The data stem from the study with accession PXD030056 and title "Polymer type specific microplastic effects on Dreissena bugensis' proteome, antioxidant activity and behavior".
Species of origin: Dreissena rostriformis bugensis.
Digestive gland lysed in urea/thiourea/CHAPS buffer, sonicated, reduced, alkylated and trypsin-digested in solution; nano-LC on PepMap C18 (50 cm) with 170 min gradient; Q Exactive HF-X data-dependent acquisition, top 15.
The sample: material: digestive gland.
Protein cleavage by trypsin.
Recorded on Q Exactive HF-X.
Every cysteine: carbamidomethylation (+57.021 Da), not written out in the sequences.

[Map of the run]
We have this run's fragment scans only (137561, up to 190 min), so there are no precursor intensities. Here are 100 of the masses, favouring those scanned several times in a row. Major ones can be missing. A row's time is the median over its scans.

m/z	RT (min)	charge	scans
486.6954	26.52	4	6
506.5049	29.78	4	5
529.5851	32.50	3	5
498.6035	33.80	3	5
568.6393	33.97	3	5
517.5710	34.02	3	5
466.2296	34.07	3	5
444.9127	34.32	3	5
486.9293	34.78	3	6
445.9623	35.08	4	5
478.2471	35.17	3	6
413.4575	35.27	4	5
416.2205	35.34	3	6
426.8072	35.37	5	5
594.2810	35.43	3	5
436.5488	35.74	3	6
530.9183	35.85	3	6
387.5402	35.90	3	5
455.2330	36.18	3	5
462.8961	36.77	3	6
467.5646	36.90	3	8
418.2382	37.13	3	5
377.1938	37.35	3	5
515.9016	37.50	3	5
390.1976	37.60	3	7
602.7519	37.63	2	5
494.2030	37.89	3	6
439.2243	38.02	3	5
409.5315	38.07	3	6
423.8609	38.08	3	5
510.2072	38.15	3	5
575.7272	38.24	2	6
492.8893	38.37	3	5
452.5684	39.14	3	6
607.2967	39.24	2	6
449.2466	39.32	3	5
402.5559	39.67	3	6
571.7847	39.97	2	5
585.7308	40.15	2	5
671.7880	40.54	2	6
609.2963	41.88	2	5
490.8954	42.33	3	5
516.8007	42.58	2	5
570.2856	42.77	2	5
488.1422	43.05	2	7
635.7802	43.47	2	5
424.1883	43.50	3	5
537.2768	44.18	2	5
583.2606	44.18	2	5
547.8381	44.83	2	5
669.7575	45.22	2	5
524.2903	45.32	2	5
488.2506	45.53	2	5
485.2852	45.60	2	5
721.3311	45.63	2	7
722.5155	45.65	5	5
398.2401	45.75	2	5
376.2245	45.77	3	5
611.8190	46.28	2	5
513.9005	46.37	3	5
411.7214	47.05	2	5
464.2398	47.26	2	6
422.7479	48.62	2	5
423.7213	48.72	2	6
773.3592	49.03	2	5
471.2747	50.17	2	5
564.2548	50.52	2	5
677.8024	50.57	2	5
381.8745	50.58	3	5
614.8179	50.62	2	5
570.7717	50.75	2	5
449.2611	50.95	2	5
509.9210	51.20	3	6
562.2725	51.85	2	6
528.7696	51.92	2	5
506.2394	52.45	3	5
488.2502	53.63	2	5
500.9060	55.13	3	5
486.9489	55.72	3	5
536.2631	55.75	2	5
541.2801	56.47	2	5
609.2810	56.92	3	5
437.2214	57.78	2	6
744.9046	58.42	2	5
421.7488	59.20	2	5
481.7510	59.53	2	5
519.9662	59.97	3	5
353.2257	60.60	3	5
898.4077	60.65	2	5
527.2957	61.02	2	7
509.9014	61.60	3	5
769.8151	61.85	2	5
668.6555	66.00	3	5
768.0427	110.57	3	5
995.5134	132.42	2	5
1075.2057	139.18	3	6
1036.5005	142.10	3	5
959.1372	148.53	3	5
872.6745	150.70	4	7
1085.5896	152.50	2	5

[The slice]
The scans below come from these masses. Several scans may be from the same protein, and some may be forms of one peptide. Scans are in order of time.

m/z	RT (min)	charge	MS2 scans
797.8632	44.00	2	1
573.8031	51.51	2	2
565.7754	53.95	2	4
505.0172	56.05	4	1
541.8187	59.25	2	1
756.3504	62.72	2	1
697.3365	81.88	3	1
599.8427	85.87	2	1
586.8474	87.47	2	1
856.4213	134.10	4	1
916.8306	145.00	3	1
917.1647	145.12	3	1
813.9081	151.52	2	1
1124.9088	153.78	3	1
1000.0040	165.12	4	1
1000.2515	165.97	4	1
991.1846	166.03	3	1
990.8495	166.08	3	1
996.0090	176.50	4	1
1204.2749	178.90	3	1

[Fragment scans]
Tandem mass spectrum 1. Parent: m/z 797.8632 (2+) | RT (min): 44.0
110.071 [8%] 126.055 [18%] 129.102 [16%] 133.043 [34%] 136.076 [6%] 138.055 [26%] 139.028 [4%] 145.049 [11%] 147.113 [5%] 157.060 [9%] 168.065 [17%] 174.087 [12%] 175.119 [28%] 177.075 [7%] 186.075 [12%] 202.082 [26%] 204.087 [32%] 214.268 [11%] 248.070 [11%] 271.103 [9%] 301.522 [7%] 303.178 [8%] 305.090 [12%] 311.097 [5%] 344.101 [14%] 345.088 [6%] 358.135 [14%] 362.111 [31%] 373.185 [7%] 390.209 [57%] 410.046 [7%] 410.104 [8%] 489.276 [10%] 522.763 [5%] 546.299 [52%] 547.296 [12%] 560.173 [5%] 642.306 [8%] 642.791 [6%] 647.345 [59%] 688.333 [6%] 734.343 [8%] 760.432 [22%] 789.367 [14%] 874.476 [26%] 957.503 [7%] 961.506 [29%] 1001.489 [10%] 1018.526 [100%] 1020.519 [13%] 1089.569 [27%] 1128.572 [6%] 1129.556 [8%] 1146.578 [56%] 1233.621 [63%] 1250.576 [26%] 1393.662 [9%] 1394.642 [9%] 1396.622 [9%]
Ions assigned: 175.119 = y1+ +R | 303.178 = y2+ +Q | 390.209 = y3+ +S | 489.276 = y4+ +V | 546.299 = y5+ +G | 647.345 = y6+ +T | 760.432 = y7+ +L | 874.476 = y8+ +N | 961.506 = y9+ +S | 1018.526 = y10+ +G | 1089.569 = y11+ +A | 1146.578 = y12+ +G | 1233.621 = y13+ +S | 1393.662 = y14+ +C | 202.082 = b2+ +NS | 362.111 = b3+ +C | 373.185 = y3-NH3+ | 1001.489 = y10-NH3+ | 1128.572 = y12-H2O+ | 1129.556 = y12-NH3+ | 688.333 = y14-H2O++ | 344.101 = b3-H2O+ | 345.088 = b3-NH3+ | 560.173 = b6-NH3+ | 174.087 = a2+ | 248.070 = internal SC | 305.090 = internal CSG | 133.043 = C(cam) immonium
Best match: NSCSGAGSNLTGVSQR
Match probability: 99%
Protein: HECT-type E3 ubiquitin transferase (DPMN_017284, A0A9D4NEX0, Dreissena polymorpha)

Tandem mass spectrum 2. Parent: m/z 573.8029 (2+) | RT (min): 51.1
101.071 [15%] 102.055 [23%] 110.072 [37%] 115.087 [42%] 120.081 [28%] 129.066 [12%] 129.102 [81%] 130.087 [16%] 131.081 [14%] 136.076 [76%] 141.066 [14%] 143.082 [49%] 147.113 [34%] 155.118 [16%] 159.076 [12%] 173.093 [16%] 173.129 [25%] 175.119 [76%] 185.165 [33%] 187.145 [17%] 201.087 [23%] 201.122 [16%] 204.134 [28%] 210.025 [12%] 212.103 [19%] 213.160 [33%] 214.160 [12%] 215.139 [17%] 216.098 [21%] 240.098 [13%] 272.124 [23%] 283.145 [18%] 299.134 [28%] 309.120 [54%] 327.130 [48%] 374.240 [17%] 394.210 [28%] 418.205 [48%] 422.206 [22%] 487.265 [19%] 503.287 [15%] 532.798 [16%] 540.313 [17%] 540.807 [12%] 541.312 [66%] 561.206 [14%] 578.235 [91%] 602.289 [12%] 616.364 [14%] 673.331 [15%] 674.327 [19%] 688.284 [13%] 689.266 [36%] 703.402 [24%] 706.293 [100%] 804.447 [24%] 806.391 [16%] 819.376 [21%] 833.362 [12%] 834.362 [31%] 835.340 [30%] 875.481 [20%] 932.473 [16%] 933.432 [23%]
Ions assigned: 147.113 = y1+ +K | 204.134 = y2+ +G | 374.240 = y4+ +AV | 503.287 = y5+ +E | 616.364 = y6+ +I | 703.402 = y7+ +S | 804.447 = y8+ +T | 875.481 = y9+ +A | 143.082 = b2+ +AA | 272.124 = b3+ +E | 129.102 = y1-H2O+ | 130.087 = y1-NH3+ | 394.210 = y8-NH3++ | 115.087 = a2+ | 102.055 = E immonium
Best match: AAEATSIEAVGK
Match probability: 99%
Protein: Band 7 domain-containing protein (DPMN_008457, A0A9D4RZP2, Dreissena polymorpha)

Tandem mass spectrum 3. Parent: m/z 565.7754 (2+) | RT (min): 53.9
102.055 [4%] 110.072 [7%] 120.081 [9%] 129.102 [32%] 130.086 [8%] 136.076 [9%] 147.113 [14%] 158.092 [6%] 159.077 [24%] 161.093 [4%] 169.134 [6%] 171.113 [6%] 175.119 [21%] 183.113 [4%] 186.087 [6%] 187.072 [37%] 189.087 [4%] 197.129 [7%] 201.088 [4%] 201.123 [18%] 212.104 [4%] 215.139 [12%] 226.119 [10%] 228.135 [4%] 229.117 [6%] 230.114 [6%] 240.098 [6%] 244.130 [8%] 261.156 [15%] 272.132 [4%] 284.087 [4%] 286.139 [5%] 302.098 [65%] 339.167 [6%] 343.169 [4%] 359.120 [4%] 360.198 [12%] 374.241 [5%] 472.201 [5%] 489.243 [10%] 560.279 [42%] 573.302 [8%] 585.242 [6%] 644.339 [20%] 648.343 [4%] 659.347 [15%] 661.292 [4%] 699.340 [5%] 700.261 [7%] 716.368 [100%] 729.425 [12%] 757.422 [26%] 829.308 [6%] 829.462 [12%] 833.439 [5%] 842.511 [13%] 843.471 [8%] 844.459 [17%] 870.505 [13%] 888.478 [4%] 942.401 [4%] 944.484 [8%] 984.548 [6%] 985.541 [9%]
Ions assigned: 175.119 = y1+ +R | 360.198 = y3+ +AN | 489.243 = y4+ +E | 560.279 = y5+ +A | 659.347 = y6+ +V | 716.368 = y7+ +G | 829.462 = y8+ +I | 944.484 = y9+ +D | 187.072 = b2+ +DA | 302.098 = b3+ +D | 472.201 = b5+ +IG | 158.092 = y1-NH3+ | 343.169 = y3-NH3+ | 699.340 = y7-NH3+ | 284.087 = b3-H2O+ | 159.077 = a2+ | 171.113 = internal IG | 186.087 = internal AN | 201.088 = internal AE | 201.123 = internal DI-CO | 228.135 = internal GVA | 229.117 = internal DI | 286.139 = internal DIG | 102.055 = E immonium
Best match: DADIGVAEANR
Match probability: 99%
Protein: Band 7 domain-containing protein (DPMN_008457, A0A9D4RZP2, Dreissena polymorpha)

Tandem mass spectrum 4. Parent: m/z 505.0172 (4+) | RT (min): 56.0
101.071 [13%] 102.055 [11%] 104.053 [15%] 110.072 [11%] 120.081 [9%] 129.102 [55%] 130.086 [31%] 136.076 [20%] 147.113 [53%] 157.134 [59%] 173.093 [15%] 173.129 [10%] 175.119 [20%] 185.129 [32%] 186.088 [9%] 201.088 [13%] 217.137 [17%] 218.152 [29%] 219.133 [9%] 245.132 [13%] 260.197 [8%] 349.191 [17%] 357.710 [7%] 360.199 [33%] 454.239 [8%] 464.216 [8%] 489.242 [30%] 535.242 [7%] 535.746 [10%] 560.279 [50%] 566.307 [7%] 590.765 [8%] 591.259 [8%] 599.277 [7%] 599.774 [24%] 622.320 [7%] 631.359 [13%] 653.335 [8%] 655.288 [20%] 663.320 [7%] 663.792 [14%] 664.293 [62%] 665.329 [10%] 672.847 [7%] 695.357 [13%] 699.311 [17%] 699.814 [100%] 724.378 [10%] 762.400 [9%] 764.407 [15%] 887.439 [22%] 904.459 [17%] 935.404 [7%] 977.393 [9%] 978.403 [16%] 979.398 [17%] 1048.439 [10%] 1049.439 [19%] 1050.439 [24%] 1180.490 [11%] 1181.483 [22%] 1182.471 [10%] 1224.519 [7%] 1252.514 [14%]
Ions assigned: 175.119 = y1+ +R | 360.199 = y3+ +GQ | 489.242 = y4+ +E | 560.279 = y5+ +A | 454.239 = b4+ | 653.335 = b6+ +AQ | 724.378 = b7+ +A | 887.439 = b8+ +Y | 622.320 = b11++ +KVE | 672.847 = b12++ +T | 101.071 = Q immonium | 102.055 = E immonium | 136.076 = Y immonium
Best match: RPAEAQAYKVETIAEGQR
Match probability: 99%
Protein: Band 7 domain-containing protein (DPMN_008457, A0A9D4RZP2, Dreissena polymorpha)

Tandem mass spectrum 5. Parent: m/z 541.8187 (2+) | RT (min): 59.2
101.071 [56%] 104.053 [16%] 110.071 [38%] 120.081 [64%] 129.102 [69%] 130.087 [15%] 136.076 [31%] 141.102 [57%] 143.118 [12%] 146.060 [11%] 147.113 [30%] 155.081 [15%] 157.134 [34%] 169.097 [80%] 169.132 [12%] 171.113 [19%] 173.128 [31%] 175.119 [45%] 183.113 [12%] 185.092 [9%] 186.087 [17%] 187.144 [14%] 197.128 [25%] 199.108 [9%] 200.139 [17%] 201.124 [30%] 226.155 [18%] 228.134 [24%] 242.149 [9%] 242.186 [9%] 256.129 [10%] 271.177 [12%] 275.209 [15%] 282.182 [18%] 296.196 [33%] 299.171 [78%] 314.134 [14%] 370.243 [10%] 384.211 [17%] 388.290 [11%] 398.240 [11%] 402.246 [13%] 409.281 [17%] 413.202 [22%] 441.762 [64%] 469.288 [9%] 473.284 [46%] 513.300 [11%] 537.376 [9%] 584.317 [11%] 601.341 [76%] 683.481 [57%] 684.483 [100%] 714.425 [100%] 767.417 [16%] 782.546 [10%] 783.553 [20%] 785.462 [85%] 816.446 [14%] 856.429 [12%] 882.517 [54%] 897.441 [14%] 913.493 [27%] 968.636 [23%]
Ions assigned: 175.119 = y1+ +R | 402.246 = y3+ +QV | 473.284 = y4+ +A | 601.341 = y5+ +Q | 714.425 = y6+ +L | 785.462 = y7+ +A | 882.517 = y8+ +P | 441.762 = y8++ | 201.124 = b2+ +LS | 584.317 = y5-NH3+ | 183.113 = b2-H2O+ | 173.128 = a2+ | 256.129 = internal SPA | 282.182 = internal PAL | 299.171 = internal AQV | 101.071 = Q immonium
Best match: LSPALQAQVR
Match probability: 99%
Protein: HECT-type E3 ubiquitin transferase (DPMN_017284, A0A9D4NEX0, Dreissena polymorpha)

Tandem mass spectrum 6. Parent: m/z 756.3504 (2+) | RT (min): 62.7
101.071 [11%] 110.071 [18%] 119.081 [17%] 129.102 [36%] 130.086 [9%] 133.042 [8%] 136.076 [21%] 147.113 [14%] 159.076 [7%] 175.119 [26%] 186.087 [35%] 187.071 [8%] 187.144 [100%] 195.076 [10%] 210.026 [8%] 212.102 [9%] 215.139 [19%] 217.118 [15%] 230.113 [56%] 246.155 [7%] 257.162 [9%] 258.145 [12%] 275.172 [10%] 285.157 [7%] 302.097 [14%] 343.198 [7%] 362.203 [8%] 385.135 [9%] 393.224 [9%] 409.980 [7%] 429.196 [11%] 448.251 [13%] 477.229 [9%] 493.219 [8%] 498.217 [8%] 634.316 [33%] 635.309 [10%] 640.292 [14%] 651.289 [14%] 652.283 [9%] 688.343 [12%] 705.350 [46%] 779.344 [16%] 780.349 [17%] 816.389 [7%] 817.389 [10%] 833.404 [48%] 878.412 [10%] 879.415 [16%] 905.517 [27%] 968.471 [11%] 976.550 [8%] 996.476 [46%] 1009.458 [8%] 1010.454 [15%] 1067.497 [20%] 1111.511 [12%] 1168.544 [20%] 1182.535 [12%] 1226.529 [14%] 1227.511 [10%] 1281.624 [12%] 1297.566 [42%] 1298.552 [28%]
Ions assigned: 175.119 = y1+ +R | 448.251 = y4+ +SSV | 634.316 = y6+ +GE | 705.350 = y7+ +A | 833.404 = y8+ +Q | 996.476 = y9+ +Y | 1067.497 = y10+ +A | 1182.535 = y11+ +D | 1297.566 = y12+ +D | 215.139 = b2+ +TI | 257.162 = y2-NH3+ | 816.389 = y8-NH3+ | 498.217 = b5-H2O+ | 187.144 = a2+ | 159.076 = internal DA-CO | 187.071 = internal DA | 302.097 = internal DDA | 101.071 = Q immonium | 136.076 = Y immonium
Best match: TIDDAYQAGESSVR
Match probability: 99%
Protein: HECT-type E3 ubiquitin transferase (DPMN_017284, A0A9D4NEX0, Dreissena polymorpha)

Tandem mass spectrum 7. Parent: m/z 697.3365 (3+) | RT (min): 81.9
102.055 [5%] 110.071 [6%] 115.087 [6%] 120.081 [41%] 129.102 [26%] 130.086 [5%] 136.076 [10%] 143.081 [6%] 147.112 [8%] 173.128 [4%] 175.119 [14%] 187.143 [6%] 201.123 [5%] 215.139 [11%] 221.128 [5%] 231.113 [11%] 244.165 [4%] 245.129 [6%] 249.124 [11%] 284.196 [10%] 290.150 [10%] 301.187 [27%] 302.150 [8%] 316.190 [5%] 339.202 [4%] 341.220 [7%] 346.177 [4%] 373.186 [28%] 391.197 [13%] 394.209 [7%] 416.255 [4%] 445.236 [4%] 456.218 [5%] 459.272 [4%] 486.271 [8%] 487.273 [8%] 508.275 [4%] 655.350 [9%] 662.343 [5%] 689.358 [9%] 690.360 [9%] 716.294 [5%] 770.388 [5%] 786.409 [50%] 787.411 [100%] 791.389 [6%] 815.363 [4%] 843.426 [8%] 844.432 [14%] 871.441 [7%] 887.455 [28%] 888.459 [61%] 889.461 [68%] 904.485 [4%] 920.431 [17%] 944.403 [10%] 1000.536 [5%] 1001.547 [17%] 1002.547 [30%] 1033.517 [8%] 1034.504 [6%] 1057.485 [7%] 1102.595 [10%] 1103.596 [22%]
Ions assigned: 147.112 = y1+ +K | 662.343 = y5+ | 791.389 = y6+ +E | 920.431 = y7+ +E | 1033.517 = y8+ +I | 716.294 = b6+ | 815.363 = b7+ +V | 944.403 = b8+ +E | 1057.485 = b9+ +L | 129.102 = y1-H2O+ | 130.086 = y1-NH3+ | 102.055 = E immonium
Best match: KPDDMEVELIEETREEK
Match probability: 90%
Protein: Uncharacterized protein (DPMN_006176, A0A9D4RXI0, Dreissena polymorpha)

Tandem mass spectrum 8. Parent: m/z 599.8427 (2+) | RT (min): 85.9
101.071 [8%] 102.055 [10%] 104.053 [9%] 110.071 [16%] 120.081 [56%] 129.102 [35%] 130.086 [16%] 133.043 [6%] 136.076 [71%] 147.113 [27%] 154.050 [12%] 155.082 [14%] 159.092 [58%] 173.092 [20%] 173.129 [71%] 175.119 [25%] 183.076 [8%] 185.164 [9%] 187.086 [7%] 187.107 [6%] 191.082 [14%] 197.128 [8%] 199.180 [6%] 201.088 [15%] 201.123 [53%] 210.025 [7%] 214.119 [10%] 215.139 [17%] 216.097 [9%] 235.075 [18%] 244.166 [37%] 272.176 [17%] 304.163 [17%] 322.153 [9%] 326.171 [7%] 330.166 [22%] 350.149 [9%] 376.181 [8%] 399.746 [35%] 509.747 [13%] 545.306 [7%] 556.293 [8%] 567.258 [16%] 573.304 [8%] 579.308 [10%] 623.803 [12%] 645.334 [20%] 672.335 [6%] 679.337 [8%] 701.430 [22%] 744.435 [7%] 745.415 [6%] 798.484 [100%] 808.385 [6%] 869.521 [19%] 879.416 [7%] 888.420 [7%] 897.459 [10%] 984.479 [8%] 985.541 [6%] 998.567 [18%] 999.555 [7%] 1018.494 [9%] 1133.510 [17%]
Ions assigned: 175.119 = y1+ +R | 701.430 = y7+ | 798.484 = y8+ +P | 399.746 = y8++ | 869.521 = y9+ +A | 998.567 = y10+ +E | 201.123 = b2+ +SL | 330.166 = b3+ +E | 173.129 = a2+ | 102.055 = E immonium
Best match: SLEAPGGSVLLR
Match probability: 90%
Protein: HECT-type E3 ubiquitin transferase (DPMN_017284, A0A9D4NEX0, Dreissena polymorpha)

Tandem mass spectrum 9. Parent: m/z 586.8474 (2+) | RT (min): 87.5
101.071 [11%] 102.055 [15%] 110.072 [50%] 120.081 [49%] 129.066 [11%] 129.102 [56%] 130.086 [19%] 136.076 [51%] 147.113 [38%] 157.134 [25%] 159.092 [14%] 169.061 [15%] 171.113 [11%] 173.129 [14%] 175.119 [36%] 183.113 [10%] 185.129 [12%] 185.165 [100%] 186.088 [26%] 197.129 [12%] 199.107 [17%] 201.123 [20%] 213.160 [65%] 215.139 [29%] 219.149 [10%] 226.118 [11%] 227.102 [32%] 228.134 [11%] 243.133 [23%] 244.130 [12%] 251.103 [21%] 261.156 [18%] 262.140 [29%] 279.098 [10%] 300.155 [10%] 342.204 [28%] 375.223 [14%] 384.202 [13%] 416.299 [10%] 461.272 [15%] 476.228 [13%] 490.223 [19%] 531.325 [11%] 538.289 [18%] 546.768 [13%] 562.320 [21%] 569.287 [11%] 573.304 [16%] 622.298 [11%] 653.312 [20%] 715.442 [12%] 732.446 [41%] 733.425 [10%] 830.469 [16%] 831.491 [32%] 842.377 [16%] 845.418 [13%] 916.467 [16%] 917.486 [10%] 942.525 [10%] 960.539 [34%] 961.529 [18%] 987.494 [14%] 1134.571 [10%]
Ions assigned: 147.113 = y1+ +K | 261.156 = y2+ +N | 461.272 = y4+ +SL | 562.320 = y5+ +T | 831.491 = y8+ +VGL | 960.539 = y9+ +E | 213.160 = b2+ +VL | 342.204 = b3+ +E | 129.102 = y1-H2O+ | 130.086 = y1-NH3+ | 244.130 = y2-NH3+ | 942.525 = y9-H2O+ | 185.165 = a2+ | 102.055 = E immonium
Best match: VLEVGLTSLNK
Match probability: 99%
Protein: HECT-type E3 ubiquitin transferase (DPMN_017284, A0A9D4NEX0, Dreissena polymorpha)
Probably mixed in: FVHSENQHLVSPEALDYLDK, charge 4, m/z 586.04; its peaks: 262.140 = y2+ | 375.223 = y3+ | 384.202 = b3+ | 538.289 = y4+ | 653.312 = y5+ | 842.377 = b7+

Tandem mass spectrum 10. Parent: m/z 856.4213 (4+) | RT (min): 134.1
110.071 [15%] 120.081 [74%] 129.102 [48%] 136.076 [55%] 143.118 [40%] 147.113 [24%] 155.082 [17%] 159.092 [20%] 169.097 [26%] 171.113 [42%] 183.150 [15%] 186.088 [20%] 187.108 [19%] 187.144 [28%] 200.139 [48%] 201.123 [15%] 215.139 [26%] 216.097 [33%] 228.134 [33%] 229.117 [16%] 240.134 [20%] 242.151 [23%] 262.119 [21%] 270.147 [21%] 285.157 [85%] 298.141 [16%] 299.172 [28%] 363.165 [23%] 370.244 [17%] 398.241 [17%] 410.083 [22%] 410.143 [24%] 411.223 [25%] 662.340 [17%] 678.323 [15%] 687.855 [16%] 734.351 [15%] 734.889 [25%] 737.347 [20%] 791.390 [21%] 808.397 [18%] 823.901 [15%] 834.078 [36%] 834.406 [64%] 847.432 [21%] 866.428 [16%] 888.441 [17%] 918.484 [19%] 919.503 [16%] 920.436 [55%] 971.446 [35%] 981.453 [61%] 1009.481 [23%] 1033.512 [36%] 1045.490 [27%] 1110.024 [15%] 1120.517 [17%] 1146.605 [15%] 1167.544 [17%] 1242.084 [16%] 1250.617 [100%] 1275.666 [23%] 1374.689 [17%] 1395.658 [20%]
Compared with scan 7, this peptide measures about 1332.67 Da heavier. Shared peaks include that scan's y1+, y5+, y6+, y7+ and y8+.
Ions assigned: 147.113 = y1+ +K | 662.340 = y5+ | 791.390 = y6+ +E | 920.436 = y7+ +E | 1033.512 = y8+ +I | 1146.605 = y9+ +L | 1275.666 = y10+ +E | 1374.689 = y11+ +V | 687.855 = y11++ | 981.453 = y16++ | 1045.490 = y17++ +K | 1110.024 = y18++ +E | 1250.617 = y21++ +PAL | 834.078 = y21+++ | 888.441 = y22+++ +Y | 171.113 = b2+ +VA | 285.157 = b3+ +N | 398.241 = b4+ +L | 129.102 = y1-H2O+ | 1242.084 = y21-NH3++ | 143.118 = a2+ | 370.244 = a4+ | 169.097 = internal PA | 186.088 = internal AN | 200.139 = internal NL-CO | 201.123 = internal EV-CO | 216.097 = internal NT | 228.134 = internal NL | 229.117 = internal EV | 262.119 = internal FN | 299.172 = internal ANL | 363.165 = internal FNT | 411.223 = internal PALE | 120.081 = F immonium | 136.076 = Y immonium | 834.406 = y21+++ 13C
Best match: VANLFNTYPALEKPDDMEVELIEETREEK
Match probability: 99%
Protein: Uncharacterized protein (DPMN_006176, A0A9D4RXI0, Dreissena polymorpha)

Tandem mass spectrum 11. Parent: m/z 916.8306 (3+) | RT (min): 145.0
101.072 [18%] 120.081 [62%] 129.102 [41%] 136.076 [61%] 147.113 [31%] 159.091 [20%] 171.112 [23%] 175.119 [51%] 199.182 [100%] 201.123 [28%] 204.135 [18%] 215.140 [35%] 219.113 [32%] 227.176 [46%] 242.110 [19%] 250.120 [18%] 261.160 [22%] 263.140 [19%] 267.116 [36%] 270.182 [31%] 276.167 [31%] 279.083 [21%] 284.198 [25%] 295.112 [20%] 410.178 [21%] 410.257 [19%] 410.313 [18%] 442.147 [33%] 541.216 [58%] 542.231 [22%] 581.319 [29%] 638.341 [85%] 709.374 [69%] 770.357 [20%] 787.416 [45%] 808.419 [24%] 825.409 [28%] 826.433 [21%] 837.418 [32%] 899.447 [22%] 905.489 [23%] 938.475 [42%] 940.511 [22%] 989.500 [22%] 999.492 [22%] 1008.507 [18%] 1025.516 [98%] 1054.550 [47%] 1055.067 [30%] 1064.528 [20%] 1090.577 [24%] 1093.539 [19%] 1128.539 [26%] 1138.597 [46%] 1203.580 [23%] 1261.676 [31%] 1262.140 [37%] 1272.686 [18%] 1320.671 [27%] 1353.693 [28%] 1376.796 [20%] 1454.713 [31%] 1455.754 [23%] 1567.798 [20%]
Ions assigned: 175.119 = y1+ +R | 276.167 = y2+ +T | 581.319 = y5+ +PAH | 638.341 = y6+ +G | 709.374 = y7+ +A | 938.475 = y9+ +TQ | 1025.516 = y10+ +S | 1138.597 = y11+ +L | 1353.693 = y13+ +NT | 1454.713 = y14+ +T | 1567.798 = y15+ +L | 1054.550 = y20++ | 227.176 = b2+ +LL | 284.198 = b3+ +G | 826.433 = b9+ | 808.419 = b9-H2O+ | 1376.796 = b14-H2O+ | 199.182 = a2+ | 171.112 = internal LG | 201.123 = internal LS | 215.140 = internal LT | 101.072 = Q immonium
Best match: LLGPSTAADILQLTNTLSTQAGPAHTR via the M+1 peak
Match probability: 95%
Protein: HECT-type E3 ubiquitin transferase (DPMN_017284, A0A9D4NEX0, Dreissena polymorpha)

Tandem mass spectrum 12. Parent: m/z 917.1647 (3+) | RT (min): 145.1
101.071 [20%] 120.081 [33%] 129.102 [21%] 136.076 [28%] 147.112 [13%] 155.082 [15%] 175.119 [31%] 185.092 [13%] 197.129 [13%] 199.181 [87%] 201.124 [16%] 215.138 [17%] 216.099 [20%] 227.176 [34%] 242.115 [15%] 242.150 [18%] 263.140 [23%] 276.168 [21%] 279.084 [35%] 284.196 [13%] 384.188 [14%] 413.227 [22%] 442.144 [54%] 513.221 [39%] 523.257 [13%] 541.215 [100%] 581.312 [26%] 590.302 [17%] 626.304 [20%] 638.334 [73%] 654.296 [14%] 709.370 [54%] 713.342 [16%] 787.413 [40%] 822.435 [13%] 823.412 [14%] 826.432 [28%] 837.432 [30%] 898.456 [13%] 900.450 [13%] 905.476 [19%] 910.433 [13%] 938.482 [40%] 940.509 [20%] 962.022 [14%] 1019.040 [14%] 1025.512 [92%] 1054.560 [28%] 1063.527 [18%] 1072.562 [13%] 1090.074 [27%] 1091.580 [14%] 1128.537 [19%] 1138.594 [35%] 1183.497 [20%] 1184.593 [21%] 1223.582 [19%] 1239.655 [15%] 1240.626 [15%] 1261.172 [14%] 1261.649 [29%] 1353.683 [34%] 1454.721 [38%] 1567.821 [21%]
Ions assigned: 175.119 = y1+ +R | 276.168 = y2+ +T | 413.227 = y3+ +H | 581.312 = y5+ +PA | 638.334 = y6+ +G | 709.370 = y7+ +A | 837.432 = y8+ +Q | 938.482 = y9+ +T | 1025.512 = y10+ +S | 1138.594 = y11+ +L | 1239.655 = y12+ +T | 1353.683 = y13+ +N | 1454.721 = y14+ +T | 1567.821 = y15+ +L | 1019.040 = y19++ | 1054.560 = y20++ +A | 1090.074 = y21++ +A | 1261.172 = y25++ | 227.176 = b2+ +LL | 284.196 = b3+ +G | 826.432 = b9+ | 199.181 = a2+ | 155.082 = internal GP | 185.092 = internal PS | 197.129 = internal LT-H2O | 201.124 = internal LS | 215.138 = internal LT | 216.099 = internal TN | 242.115 = internal GPS | 242.150 = internal LQ | 101.071 = Q immonium
Best match: LLGPSTAADILQLTNTLSTQAGPAHTR via the M+2 peak
Match probability: 99%
Protein: HECT-type E3 ubiquitin transferase (DPMN_017284, A0A9D4NEX0, Dreissena polymorpha)

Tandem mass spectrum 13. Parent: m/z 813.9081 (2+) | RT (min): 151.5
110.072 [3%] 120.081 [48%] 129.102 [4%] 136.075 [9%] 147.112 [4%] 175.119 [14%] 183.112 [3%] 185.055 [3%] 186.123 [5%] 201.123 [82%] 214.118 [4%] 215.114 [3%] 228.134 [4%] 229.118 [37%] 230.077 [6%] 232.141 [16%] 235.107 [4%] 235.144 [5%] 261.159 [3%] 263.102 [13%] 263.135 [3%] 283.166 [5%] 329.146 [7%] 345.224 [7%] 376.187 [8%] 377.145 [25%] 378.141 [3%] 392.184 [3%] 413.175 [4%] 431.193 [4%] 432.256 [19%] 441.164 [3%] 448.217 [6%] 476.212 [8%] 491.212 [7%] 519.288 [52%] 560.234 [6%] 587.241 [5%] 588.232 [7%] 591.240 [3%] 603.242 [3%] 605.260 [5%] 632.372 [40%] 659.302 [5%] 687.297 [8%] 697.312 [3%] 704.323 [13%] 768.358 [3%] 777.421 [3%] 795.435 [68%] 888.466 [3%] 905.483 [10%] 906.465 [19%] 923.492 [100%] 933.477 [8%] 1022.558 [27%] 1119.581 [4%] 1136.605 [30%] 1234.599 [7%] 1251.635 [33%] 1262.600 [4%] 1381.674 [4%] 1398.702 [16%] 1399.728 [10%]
Ions assigned: 175.119 = y1+ +R | 232.141 = y2+ +G | 345.224 = y3+ +L | 432.256 = y4+ +S | 519.288 = y5+ +S | 632.372 = y6+ +L | 795.435 = y7+ +Y | 923.492 = y8+ +Q | 1022.558 = y9+ +V | 1136.605 = y10+ +N | 1251.635 = y11+ +D | 1398.702 = y12+ +F | 229.118 = b2+ +DI | 376.187 = b3+ +F | 491.212 = b4+ +D | 605.260 = b5+ +N | 704.323 = b6+ +V | 215.114 = y2-NH3+ | 777.421 = y7-H2O+ | 905.483 = y8-H2O+ | 906.465 = y8-NH3+ | 1119.581 = y10-NH3+ | 1234.599 = y11-NH3+ | 1381.674 = y12-NH3+ | 587.241 = b5-H2O+ | 588.232 = b5-NH3+ | 687.297 = b6-NH3+ | 201.123 = a2+ | 186.123 = internal NV-CO | 214.118 = internal NV | 228.134 = internal VQ | 230.077 = internal DN | 235.107 = internal FD-CO | 261.159 = internal IF | 263.102 = internal FD | 329.146 = internal DNV | 377.145 = internal FDN | 476.212 = internal FDNV | 120.081 = F immonium | 136.075 = Y immonium
Best match: DIFDNVQYLSSLGR
Match probability: 99%
Protein: Band 7 domain-containing protein (DPMN_008457, A0A9D4RZP2, Dreissena polymorpha)

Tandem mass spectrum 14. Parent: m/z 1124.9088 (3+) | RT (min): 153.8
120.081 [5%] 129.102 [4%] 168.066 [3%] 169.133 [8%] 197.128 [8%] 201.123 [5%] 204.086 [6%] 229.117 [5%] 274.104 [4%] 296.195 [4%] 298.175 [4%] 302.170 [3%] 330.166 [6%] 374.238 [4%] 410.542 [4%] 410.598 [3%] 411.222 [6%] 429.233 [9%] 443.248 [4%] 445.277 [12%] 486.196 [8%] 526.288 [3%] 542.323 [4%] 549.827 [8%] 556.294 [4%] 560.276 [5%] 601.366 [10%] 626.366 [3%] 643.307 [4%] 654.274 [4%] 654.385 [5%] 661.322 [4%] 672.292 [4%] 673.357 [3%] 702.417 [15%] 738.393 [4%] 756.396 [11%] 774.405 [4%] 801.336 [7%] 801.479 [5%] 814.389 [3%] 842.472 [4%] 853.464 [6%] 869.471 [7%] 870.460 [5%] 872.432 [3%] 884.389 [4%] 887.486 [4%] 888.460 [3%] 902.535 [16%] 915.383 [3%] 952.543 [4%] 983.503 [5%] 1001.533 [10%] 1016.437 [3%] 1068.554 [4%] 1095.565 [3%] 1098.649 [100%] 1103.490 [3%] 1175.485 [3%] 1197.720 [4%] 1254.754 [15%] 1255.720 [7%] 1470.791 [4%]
Ions assigned: 374.238 = y3+ +QVK | 445.277 = y4+ +A | 601.366 = y6+ +GV | 702.417 = y7+ +T | 801.479 = y8+ +V | 902.535 = y9+ +T | 1098.649 = y11+ +PV | 549.827 = y11++ | 1197.720 = y12+ +V | 1254.754 = y13+ +G | 1470.791 = y15+ +SE | 201.123 = b2+ +IS | 443.248 = b4+ +LE | 542.323 = b5+ +V | 673.357 = b6+ +M | 774.405 = b7+ +T | 887.486 = b8+ +L | 1001.533 = b9+ +N | 129.102 = y1-H2O+ | 296.195 = b3-H2O+ | 756.396 = b7-H2O+ | 869.471 = b8-H2O+ | 169.133 = internal PV-CO | 197.128 = internal PV | 229.117 = internal EV | 274.104 = internal SEG | 298.175 = internal PVT | 302.170 = internal TVT | 330.166 = internal SLE | 429.233 = internal SLEV
Best match: ISLEVMTLNPVCESVETSEGVPVTVTGVAQVK
Match probability: 99%
Protein: Band 7 domain-containing protein (DPMN_008457, A0A9D4RZP2, Dreissena polymorpha)

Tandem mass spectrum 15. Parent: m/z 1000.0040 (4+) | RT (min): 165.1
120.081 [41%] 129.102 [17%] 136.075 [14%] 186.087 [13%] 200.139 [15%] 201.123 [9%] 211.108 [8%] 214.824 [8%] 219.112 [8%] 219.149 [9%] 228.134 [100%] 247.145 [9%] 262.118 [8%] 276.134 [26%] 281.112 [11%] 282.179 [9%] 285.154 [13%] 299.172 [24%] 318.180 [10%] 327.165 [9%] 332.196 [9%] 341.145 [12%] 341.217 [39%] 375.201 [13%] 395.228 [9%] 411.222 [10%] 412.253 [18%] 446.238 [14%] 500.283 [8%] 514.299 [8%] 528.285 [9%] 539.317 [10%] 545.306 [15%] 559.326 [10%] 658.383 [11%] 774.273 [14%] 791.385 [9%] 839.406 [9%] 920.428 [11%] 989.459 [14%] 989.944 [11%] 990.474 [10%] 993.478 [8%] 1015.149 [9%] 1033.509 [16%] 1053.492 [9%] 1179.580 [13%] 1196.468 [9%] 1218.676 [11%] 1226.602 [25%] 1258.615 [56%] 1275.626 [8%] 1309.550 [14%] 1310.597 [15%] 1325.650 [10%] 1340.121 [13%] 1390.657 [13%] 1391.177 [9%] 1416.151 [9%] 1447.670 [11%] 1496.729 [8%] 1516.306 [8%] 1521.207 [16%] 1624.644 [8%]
Compared with scan 10, this peptide measures about 574.33 Da heavier. Recurring here: that scan's y6+, y7+ and y8+.
Ions assigned: 791.385 = y6+ | 920.428 = y7+ +E | 1033.509 = y8+ +I | 1275.626 = y10+ +EL | 989.459 = y16++ | 1053.492 = y17++ +K | 1258.615 = y21++ | 839.406 = y21+++ | 1340.121 = y22++ +Y | 1390.657 = y23++ +T | 1447.670 = y24++ +N | 1521.207 = y25++ +F | 228.134 = b2+ +LN | 341.217 = b3+ +L | 412.253 = b4+ +A | 559.326 = b5+ +F | 658.383 = b6+ +V | 129.102 = y1-H2O+ | 1226.602 = y21-CH4SO++ | 211.108 = b2-NH3+ | 395.228 = b4-NH3+ | 200.139 = a2+ | 186.087 = internal AN | 219.112 = internal AF | 219.149 = internal FV-CO | 247.145 = internal FV | 262.118 = internal FN | 282.179 = internal PAL | 285.154 = internal VAN | 299.172 = internal NLA | 318.180 = internal AFV | 332.196 = internal LAF | 375.201 = internal NLF | 411.222 = internal PALE | 446.238 = internal NLAF | 539.317 = internal PALEK | 120.081 = F immonium | 136.075 = Y immonium
Best match: LNLAFVANLFNTYPALEKPDDM[Oxidation]EVELIEETREEK
Match probability: 90%
Protein: Uncharacterized protein (DPMN_006176, A0A9D4RXI0, Dreissena polymorpha)

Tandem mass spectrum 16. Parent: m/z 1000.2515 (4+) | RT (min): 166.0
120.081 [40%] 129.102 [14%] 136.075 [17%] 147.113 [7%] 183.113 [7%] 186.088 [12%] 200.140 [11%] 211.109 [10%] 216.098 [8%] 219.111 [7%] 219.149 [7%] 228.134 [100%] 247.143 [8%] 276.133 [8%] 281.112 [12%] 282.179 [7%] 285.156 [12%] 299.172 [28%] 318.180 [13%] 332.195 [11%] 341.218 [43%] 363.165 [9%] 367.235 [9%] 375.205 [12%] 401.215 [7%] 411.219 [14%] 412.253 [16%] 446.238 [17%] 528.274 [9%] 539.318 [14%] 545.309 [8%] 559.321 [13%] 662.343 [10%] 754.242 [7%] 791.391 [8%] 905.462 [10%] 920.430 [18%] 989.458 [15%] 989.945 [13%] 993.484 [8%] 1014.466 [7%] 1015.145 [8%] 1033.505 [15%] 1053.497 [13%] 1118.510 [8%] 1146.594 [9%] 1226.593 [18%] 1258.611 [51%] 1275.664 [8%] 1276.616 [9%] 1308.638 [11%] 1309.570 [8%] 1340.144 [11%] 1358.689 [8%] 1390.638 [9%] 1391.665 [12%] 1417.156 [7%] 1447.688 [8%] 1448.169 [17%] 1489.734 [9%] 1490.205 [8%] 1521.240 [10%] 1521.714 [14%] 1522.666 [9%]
Ions assigned: 147.113 = y1+ +K | 662.343 = y5+ | 791.391 = y6+ +E | 920.430 = y7+ +E | 1033.505 = y8+ +I | 1146.594 = y9+ +L | 1275.664 = y10+ +E | 989.458 = y16++ | 1053.497 = y17++ +K | 1258.611 = y21++ | 1340.144 = y22++ +Y | 1390.638 = y23++ +T | 1447.688 = y24++ +N | 1521.240 = y25++ +F | 1014.466 = y25+++ | 228.134 = b2+ +LN | 341.218 = b3+ +L | 412.253 = b4+ +A | 559.321 = b5+ +F | 129.102 = y1-H2O+ | 211.109 = b2-NH3+ | 200.140 = a2+ | 186.088 = internal AN | 216.098 = internal NT | 219.111 = internal AF | 219.149 = internal FV-CO | 247.143 = internal FV | 282.179 = internal PAL | 285.156 = internal VAN | 299.172 = internal NLA | 318.180 = internal AFV | 332.195 = internal LAF | 363.165 = internal FNT | 375.205 = internal NLF | 446.238 = internal NLAF | 539.318 = internal PALEK | 120.081 = F immonium | 136.075 = Y immonium
Best match: LNLAFVANLFNTYPALEKPDDM[Oxidation]EVELIEETREEK via the M+1 peak
Match probability: 70%
Not ruled out: LNLAFVANLFN[Deamidated]TYPALEKPDDM[Oxidation]EVELIEETREEK, probability 15%; LNLAFVANLFNTYPALEKP[Oxidation]DDMEVELIEETREEK via the M+1 peak, probability 10%
Protein: Uncharacterized protein (DPMN_006176, A0A9D4RXI0, Dreissena polymorpha)

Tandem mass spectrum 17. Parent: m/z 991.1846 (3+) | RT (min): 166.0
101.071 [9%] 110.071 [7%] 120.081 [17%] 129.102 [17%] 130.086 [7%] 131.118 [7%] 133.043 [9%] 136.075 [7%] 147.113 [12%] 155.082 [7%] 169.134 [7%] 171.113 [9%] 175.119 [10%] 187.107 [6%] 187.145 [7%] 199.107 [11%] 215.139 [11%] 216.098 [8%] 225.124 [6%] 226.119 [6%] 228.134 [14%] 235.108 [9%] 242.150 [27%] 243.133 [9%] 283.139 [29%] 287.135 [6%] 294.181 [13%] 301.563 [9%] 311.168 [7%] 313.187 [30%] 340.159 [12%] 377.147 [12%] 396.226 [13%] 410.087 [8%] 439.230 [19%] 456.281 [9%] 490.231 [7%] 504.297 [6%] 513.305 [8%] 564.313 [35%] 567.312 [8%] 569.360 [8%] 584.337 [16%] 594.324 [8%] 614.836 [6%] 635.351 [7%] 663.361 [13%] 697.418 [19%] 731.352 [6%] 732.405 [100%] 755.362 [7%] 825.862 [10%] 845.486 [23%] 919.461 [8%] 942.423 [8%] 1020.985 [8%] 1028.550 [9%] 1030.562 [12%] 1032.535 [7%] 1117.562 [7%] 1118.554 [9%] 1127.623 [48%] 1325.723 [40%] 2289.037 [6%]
Ions assigned: 147.113 = y1+ +K | 294.181 = y2+ +F | 635.351 = y5+ +NQV | 732.405 = y6+ +P | 845.486 = y7+ +I | 1030.562 = y9+ +GQ | 1127.623 = y10+ +P | 564.313 = y10++ | 614.836 = y11++ +T | 1325.723 = y12+ +P | 663.361 = y12++ | 242.150 = b2+ +IQ | 313.187 = b3+ +A | 584.337 = b6+ +LTG | 697.418 = b7+ +I | 129.102 = y1-H2O+ | 130.086 = y1-NH3+ | 225.124 = b2-NH3+ | 567.312 = b6-NH3+ | 155.082 = internal PG | 171.113 = internal GI | 187.145 = internal LT-CO | 199.107 = internal PT | 215.139 = internal LT | 216.098 = internal NT | 228.134 = internal IN | 243.133 = internal IE | 283.139 = internal PGQ | 340.159 = internal PNQ | 396.226 = internal PGQI | 439.230 = internal PNQV | 594.324 = internal PTPGQI | 101.071 = Q immonium | 120.081 = F immonium | 133.043 = C(cam) immonium
Best match: IQALTGIINTMIESCPTPGQIPNQVFK via the M+1 peak
Match probability: 95%
Protein: HECT-type E3 ubiquitin transferase (DPMN_017284, A0A9D4NEX0, Dreissena polymorpha)

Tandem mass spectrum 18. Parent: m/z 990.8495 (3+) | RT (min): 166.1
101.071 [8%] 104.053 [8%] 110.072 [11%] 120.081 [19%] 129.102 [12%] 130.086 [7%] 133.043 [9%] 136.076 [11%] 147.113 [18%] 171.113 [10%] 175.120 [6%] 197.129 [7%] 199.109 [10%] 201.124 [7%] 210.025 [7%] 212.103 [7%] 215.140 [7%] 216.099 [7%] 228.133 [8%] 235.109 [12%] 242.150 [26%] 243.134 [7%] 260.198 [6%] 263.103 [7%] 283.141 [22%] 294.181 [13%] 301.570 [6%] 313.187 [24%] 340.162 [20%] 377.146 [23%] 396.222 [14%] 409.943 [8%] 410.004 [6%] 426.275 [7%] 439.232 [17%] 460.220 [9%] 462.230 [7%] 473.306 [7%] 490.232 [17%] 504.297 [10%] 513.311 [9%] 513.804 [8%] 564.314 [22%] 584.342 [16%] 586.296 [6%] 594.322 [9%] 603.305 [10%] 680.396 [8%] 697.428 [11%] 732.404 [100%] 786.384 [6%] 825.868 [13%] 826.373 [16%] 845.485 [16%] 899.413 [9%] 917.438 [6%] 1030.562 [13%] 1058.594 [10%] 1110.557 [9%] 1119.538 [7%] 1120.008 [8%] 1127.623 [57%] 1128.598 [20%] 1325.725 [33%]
Ions assigned: 147.113 = y1+ +K | 294.181 = y2+ +F | 197.129 = y3++ +V | 732.404 = y6+ +PNQ | 845.485 = y7+ +I | 1030.562 = y9+ +GQ | 1127.623 = y10+ +P | 564.314 = y10++ | 1325.725 = y12+ +PT | 242.150 = b2+ +IQ | 313.187 = b3+ +A | 426.275 = b4+ +L | 584.342 = b6+ +TG | 697.428 = b7+ +I | 129.102 = y1-H2O+ | 130.086 = y1-NH3+ | 680.396 = b7-NH3+ | 171.113 = internal GI | 199.109 = internal PT | 212.103 = internal PN | 215.140 = internal LT | 216.099 = internal NT | 228.133 = internal IN | 243.134 = internal IE | 283.141 = internal PGQ | 340.162 = internal PNQ | 396.222 = internal PGQI | 439.232 = internal PNQV | 460.220 = internal INTM | 586.296 = internal PNQVF | 594.322 = internal PTPGQI | 101.071 = Q immonium | 104.053 = M immonium | 120.081 = F immonium | 133.043 = C(cam) immonium
Best match: IQALTGIINTMIESCPTPGQIPNQVFK
Match probability: 99%
Protein: HECT-type E3 ubiquitin transferase (DPMN_017284, A0A9D4NEX0, Dreissena polymorpha)

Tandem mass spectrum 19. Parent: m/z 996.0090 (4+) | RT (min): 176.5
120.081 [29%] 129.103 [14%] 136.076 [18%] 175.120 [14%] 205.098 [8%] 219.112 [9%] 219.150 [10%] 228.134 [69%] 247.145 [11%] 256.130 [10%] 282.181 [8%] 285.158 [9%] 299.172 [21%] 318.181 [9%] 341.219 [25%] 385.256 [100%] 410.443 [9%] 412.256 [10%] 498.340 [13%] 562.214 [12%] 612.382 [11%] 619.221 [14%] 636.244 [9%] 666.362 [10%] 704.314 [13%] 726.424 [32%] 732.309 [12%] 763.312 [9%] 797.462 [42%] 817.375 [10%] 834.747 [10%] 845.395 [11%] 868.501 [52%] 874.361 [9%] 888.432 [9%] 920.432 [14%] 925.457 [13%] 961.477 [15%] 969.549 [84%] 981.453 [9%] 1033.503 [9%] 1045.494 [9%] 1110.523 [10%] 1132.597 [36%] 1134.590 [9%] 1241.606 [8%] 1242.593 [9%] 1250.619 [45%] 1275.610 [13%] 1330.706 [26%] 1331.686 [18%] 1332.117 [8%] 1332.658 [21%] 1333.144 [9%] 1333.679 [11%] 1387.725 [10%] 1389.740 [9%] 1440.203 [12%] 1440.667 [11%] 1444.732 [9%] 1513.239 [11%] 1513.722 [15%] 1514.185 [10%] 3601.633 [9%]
Compared with scan 15, the neutral mass is about 15.98 Da lighter. Recurring here: that scan's b2+, b3+, b4+, y7+ and y8+. Moved by the same mass, divided by the ion's charge: that scan's y16++ to 981.453, y17++ to 1045.494, y21++ to 1250.619, y25++ to 1513.239.
Ions assigned: 920.432 = y7+ | 1033.503 = y8+ +I | 981.453 = y16++ | 1045.494 = y17++ +K | 1250.619 = y21++ | 888.432 = y22+++ +Y | 1513.239 = y25++ +FNT | 228.134 = b2+ +LN | 341.219 = b3+ +L | 412.256 = b4+ +A | 129.103 = y1-H2O+ | 1241.606 = y21-H2O++ | 282.181 = internal PAL | 285.158 = internal VAN | 299.172 = internal NLA | 318.181 = internal AFV | 120.081 = F immonium | 136.076 = Y immonium
Best match: LNLAFVANLFNTYPALEKPDDMEVELIEETREEK
Match probability: 90%
Protein: Uncharacterized protein (DPMN_006176, A0A9D4RXI0, Dreissena polymorpha)

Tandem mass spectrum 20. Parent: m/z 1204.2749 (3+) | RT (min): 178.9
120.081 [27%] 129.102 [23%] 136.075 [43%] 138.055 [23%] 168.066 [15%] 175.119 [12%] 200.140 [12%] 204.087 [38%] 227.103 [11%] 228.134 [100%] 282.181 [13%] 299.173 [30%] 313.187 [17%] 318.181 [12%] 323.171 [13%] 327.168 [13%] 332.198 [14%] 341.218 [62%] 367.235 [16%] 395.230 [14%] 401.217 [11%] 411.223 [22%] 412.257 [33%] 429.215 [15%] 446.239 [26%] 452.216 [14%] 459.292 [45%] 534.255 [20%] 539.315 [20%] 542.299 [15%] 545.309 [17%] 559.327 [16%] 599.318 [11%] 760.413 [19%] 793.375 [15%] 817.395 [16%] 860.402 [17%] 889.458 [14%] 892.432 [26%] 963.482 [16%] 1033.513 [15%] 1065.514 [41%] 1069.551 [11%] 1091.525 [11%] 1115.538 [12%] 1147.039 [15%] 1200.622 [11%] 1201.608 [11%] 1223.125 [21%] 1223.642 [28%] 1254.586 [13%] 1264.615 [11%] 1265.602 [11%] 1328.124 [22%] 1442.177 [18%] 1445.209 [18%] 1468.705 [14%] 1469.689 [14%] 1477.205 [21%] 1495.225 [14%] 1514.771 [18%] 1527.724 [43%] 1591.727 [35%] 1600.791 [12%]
Compared with scan 15, the neutral mass is about 386.18 Da lighter. The peaks in common include that scan's b2+, b3+, b4+ and b5+. Moved by the same mass, divided by the ion's charge: that scan's y7+ to 534.255 (y4+ here), y10+ to 889.458 (y7+ here), y17++ to 860.402 (y14++ here), y21++ to 1065.514 (y18++ here), y22++ to 1147.039 (y19++ here).
Ions assigned: 175.119 = y1+ +R | 534.255 = y4+ +EET | 760.413 = y6+ +LI | 889.458 = y7+ +E | 1264.615 = y10+ +M[Oxidation]EV | 1591.727 = y13+ +PDD | 860.402 = y14++ +K | 1065.514 = y18++ | 1147.039 = y19++ +Y | 1254.586 = y21++ +NT | 1328.124 = y22++ +F | 1477.205 = y25++ +ANL | 228.134 = b2+ +LN | 341.218 = b3+ +L | 412.257 = b4+ +A | 559.327 = b5+ +F | 1527.724 = y13-CH4SO+ | 1033.513 = y18-CH4SO++ | 1445.209 = y25-CH4SO++ | 1468.705 = y25-NH3++ | 395.230 = b4-NH3+ | 542.299 = b5-NH3+ | 1200.622 = b11-NH3+ | 200.140 = a2+ | 282.181 = internal PAL | 299.173 = internal NLA | 318.181 = internal AFV | 332.198 = internal LAF | 411.223 = internal PALE | 446.239 = internal NLAF | 539.315 = internal PALEK | 120.081 = F immonium | 136.075 = Y immonium
Best match: LNLAFVANLFNTYPALEKPDDM[Oxidation]EVELIEETR
Match probability: 99%
Protein: Uncharacterized protein (DPMN_006176, A0A9D4RXI0, Dreissena polymorpha)

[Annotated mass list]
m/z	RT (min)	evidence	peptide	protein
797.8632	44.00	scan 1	NSCSGAGSNLTGVSQR	HECT-type E3 ubiquitin transferase (A0A9D4NEX0)
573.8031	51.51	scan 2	AAEATSIEAVGK	Band 7 domain-containing protein (A0A9D4RZP2)
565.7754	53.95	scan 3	DADIGVAEANR	Band 7 domain-containing protein (A0A9D4RZP2)
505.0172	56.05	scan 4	RPAEAQAYKVETIAEGQR	Band 7 domain-containing protein (A0A9D4RZP2)
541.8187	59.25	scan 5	LSPALQAQVR	HECT-type E3 ubiquitin transferase (A0A9D4NEX0)
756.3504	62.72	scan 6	TIDDAYQAGESSVR	HECT-type E3 ubiquitin transferase (A0A9D4NEX0)
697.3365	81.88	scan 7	KPDDMEVELIEETREEK	Uncharacterized protein (A0A9D4RXI0)
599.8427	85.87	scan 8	SLEAPGGSVLLR	HECT-type E3 ubiquitin transferase (A0A9D4NEX0)
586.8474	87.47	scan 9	VLEVGLTSLNK	HECT-type E3 ubiquitin transferase (A0A9D4NEX0)
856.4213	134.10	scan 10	VANLFNTYPALEKPDDMEVELIEETREEK	Uncharacterized protein (A0A9D4RXI0)
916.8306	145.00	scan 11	LLGPSTAADILQLTNTLSTQAGPAHTR via the M+1 peak	HECT-type E3 ubiquitin transferase (A0A9D4NEX0)
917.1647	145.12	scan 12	LLGPSTAADILQLTNTLSTQAGPAHTR via the M+2 peak	HECT-type E3 ubiquitin transferase (A0A9D4NEX0)
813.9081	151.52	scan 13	DIFDNVQYLSSLGR	Band 7 domain-containing protein (A0A9D4RZP2)
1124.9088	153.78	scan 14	ISLEVMTLNPVCESVETSEGVPVTVTGVAQVK	Band 7 domain-containing protein (A0A9D4RZP2)
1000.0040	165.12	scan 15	LNLAFVANLFNTYPALEKPDDM[Oxidation]EVELIEETREEK	Uncharacterized protein (A0A9D4RXI0)
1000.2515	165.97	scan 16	LNLAFVANLFNTYPALEKPDDM[Oxidation]EVELIEETREEK via the M+1 peak (modification uncertain)	Uncharacterized protein (A0A9D4RXI0)
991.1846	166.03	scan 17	IQALTGIINTMIESCPTPGQIPNQVFK via the M+1 peak	HECT-type E3 ubiquitin transferase (A0A9D4NEX0)
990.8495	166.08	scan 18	IQALTGIINTMIESCPTPGQIPNQVFK	HECT-type E3 ubiquitin transferase (A0A9D4NEX0)
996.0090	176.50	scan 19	LNLAFVANLFNTYPALEKPDDMEVELIEETREEK	Uncharacterized protein (A0A9D4RXI0)
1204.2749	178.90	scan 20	LNLAFVANLFNTYPALEKPDDM[Oxidation]EVELIEETR	Uncharacterized protein (A0A9D4RXI0)

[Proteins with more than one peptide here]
- Scans 1, 5, 6, 8, 9, 11, 12, 17 and 18: 7 peptides of HECT-type E3 ubiquitin transferase (DPMN_017284, A0A9D4NEX0, Dreissena polymorpha). These scans cover residues 67-77, 88-99, 263-272, 869-882, 1057-1072, 1355-1381 and 1798-1824 of its 1891 residues.
- Scans 2, 3, 4, 13 and 14: 5 peptides of Band 7 domain-containing protein (DPMN_008457, A0A9D4RZP2, Dreissena polymorpha). These scans cover residues 45-76, 156-169, 178-188, 288-305 and 324-335 of its 425 residues.
- Scans 7, 10, 15, 16, 19 and 20: 4 peptides of Uncharacterized protein (DPMN_006176, A0A9D4RXI0, Dreissena polymorpha). These scans cover residues 26-59 of its 77 residues.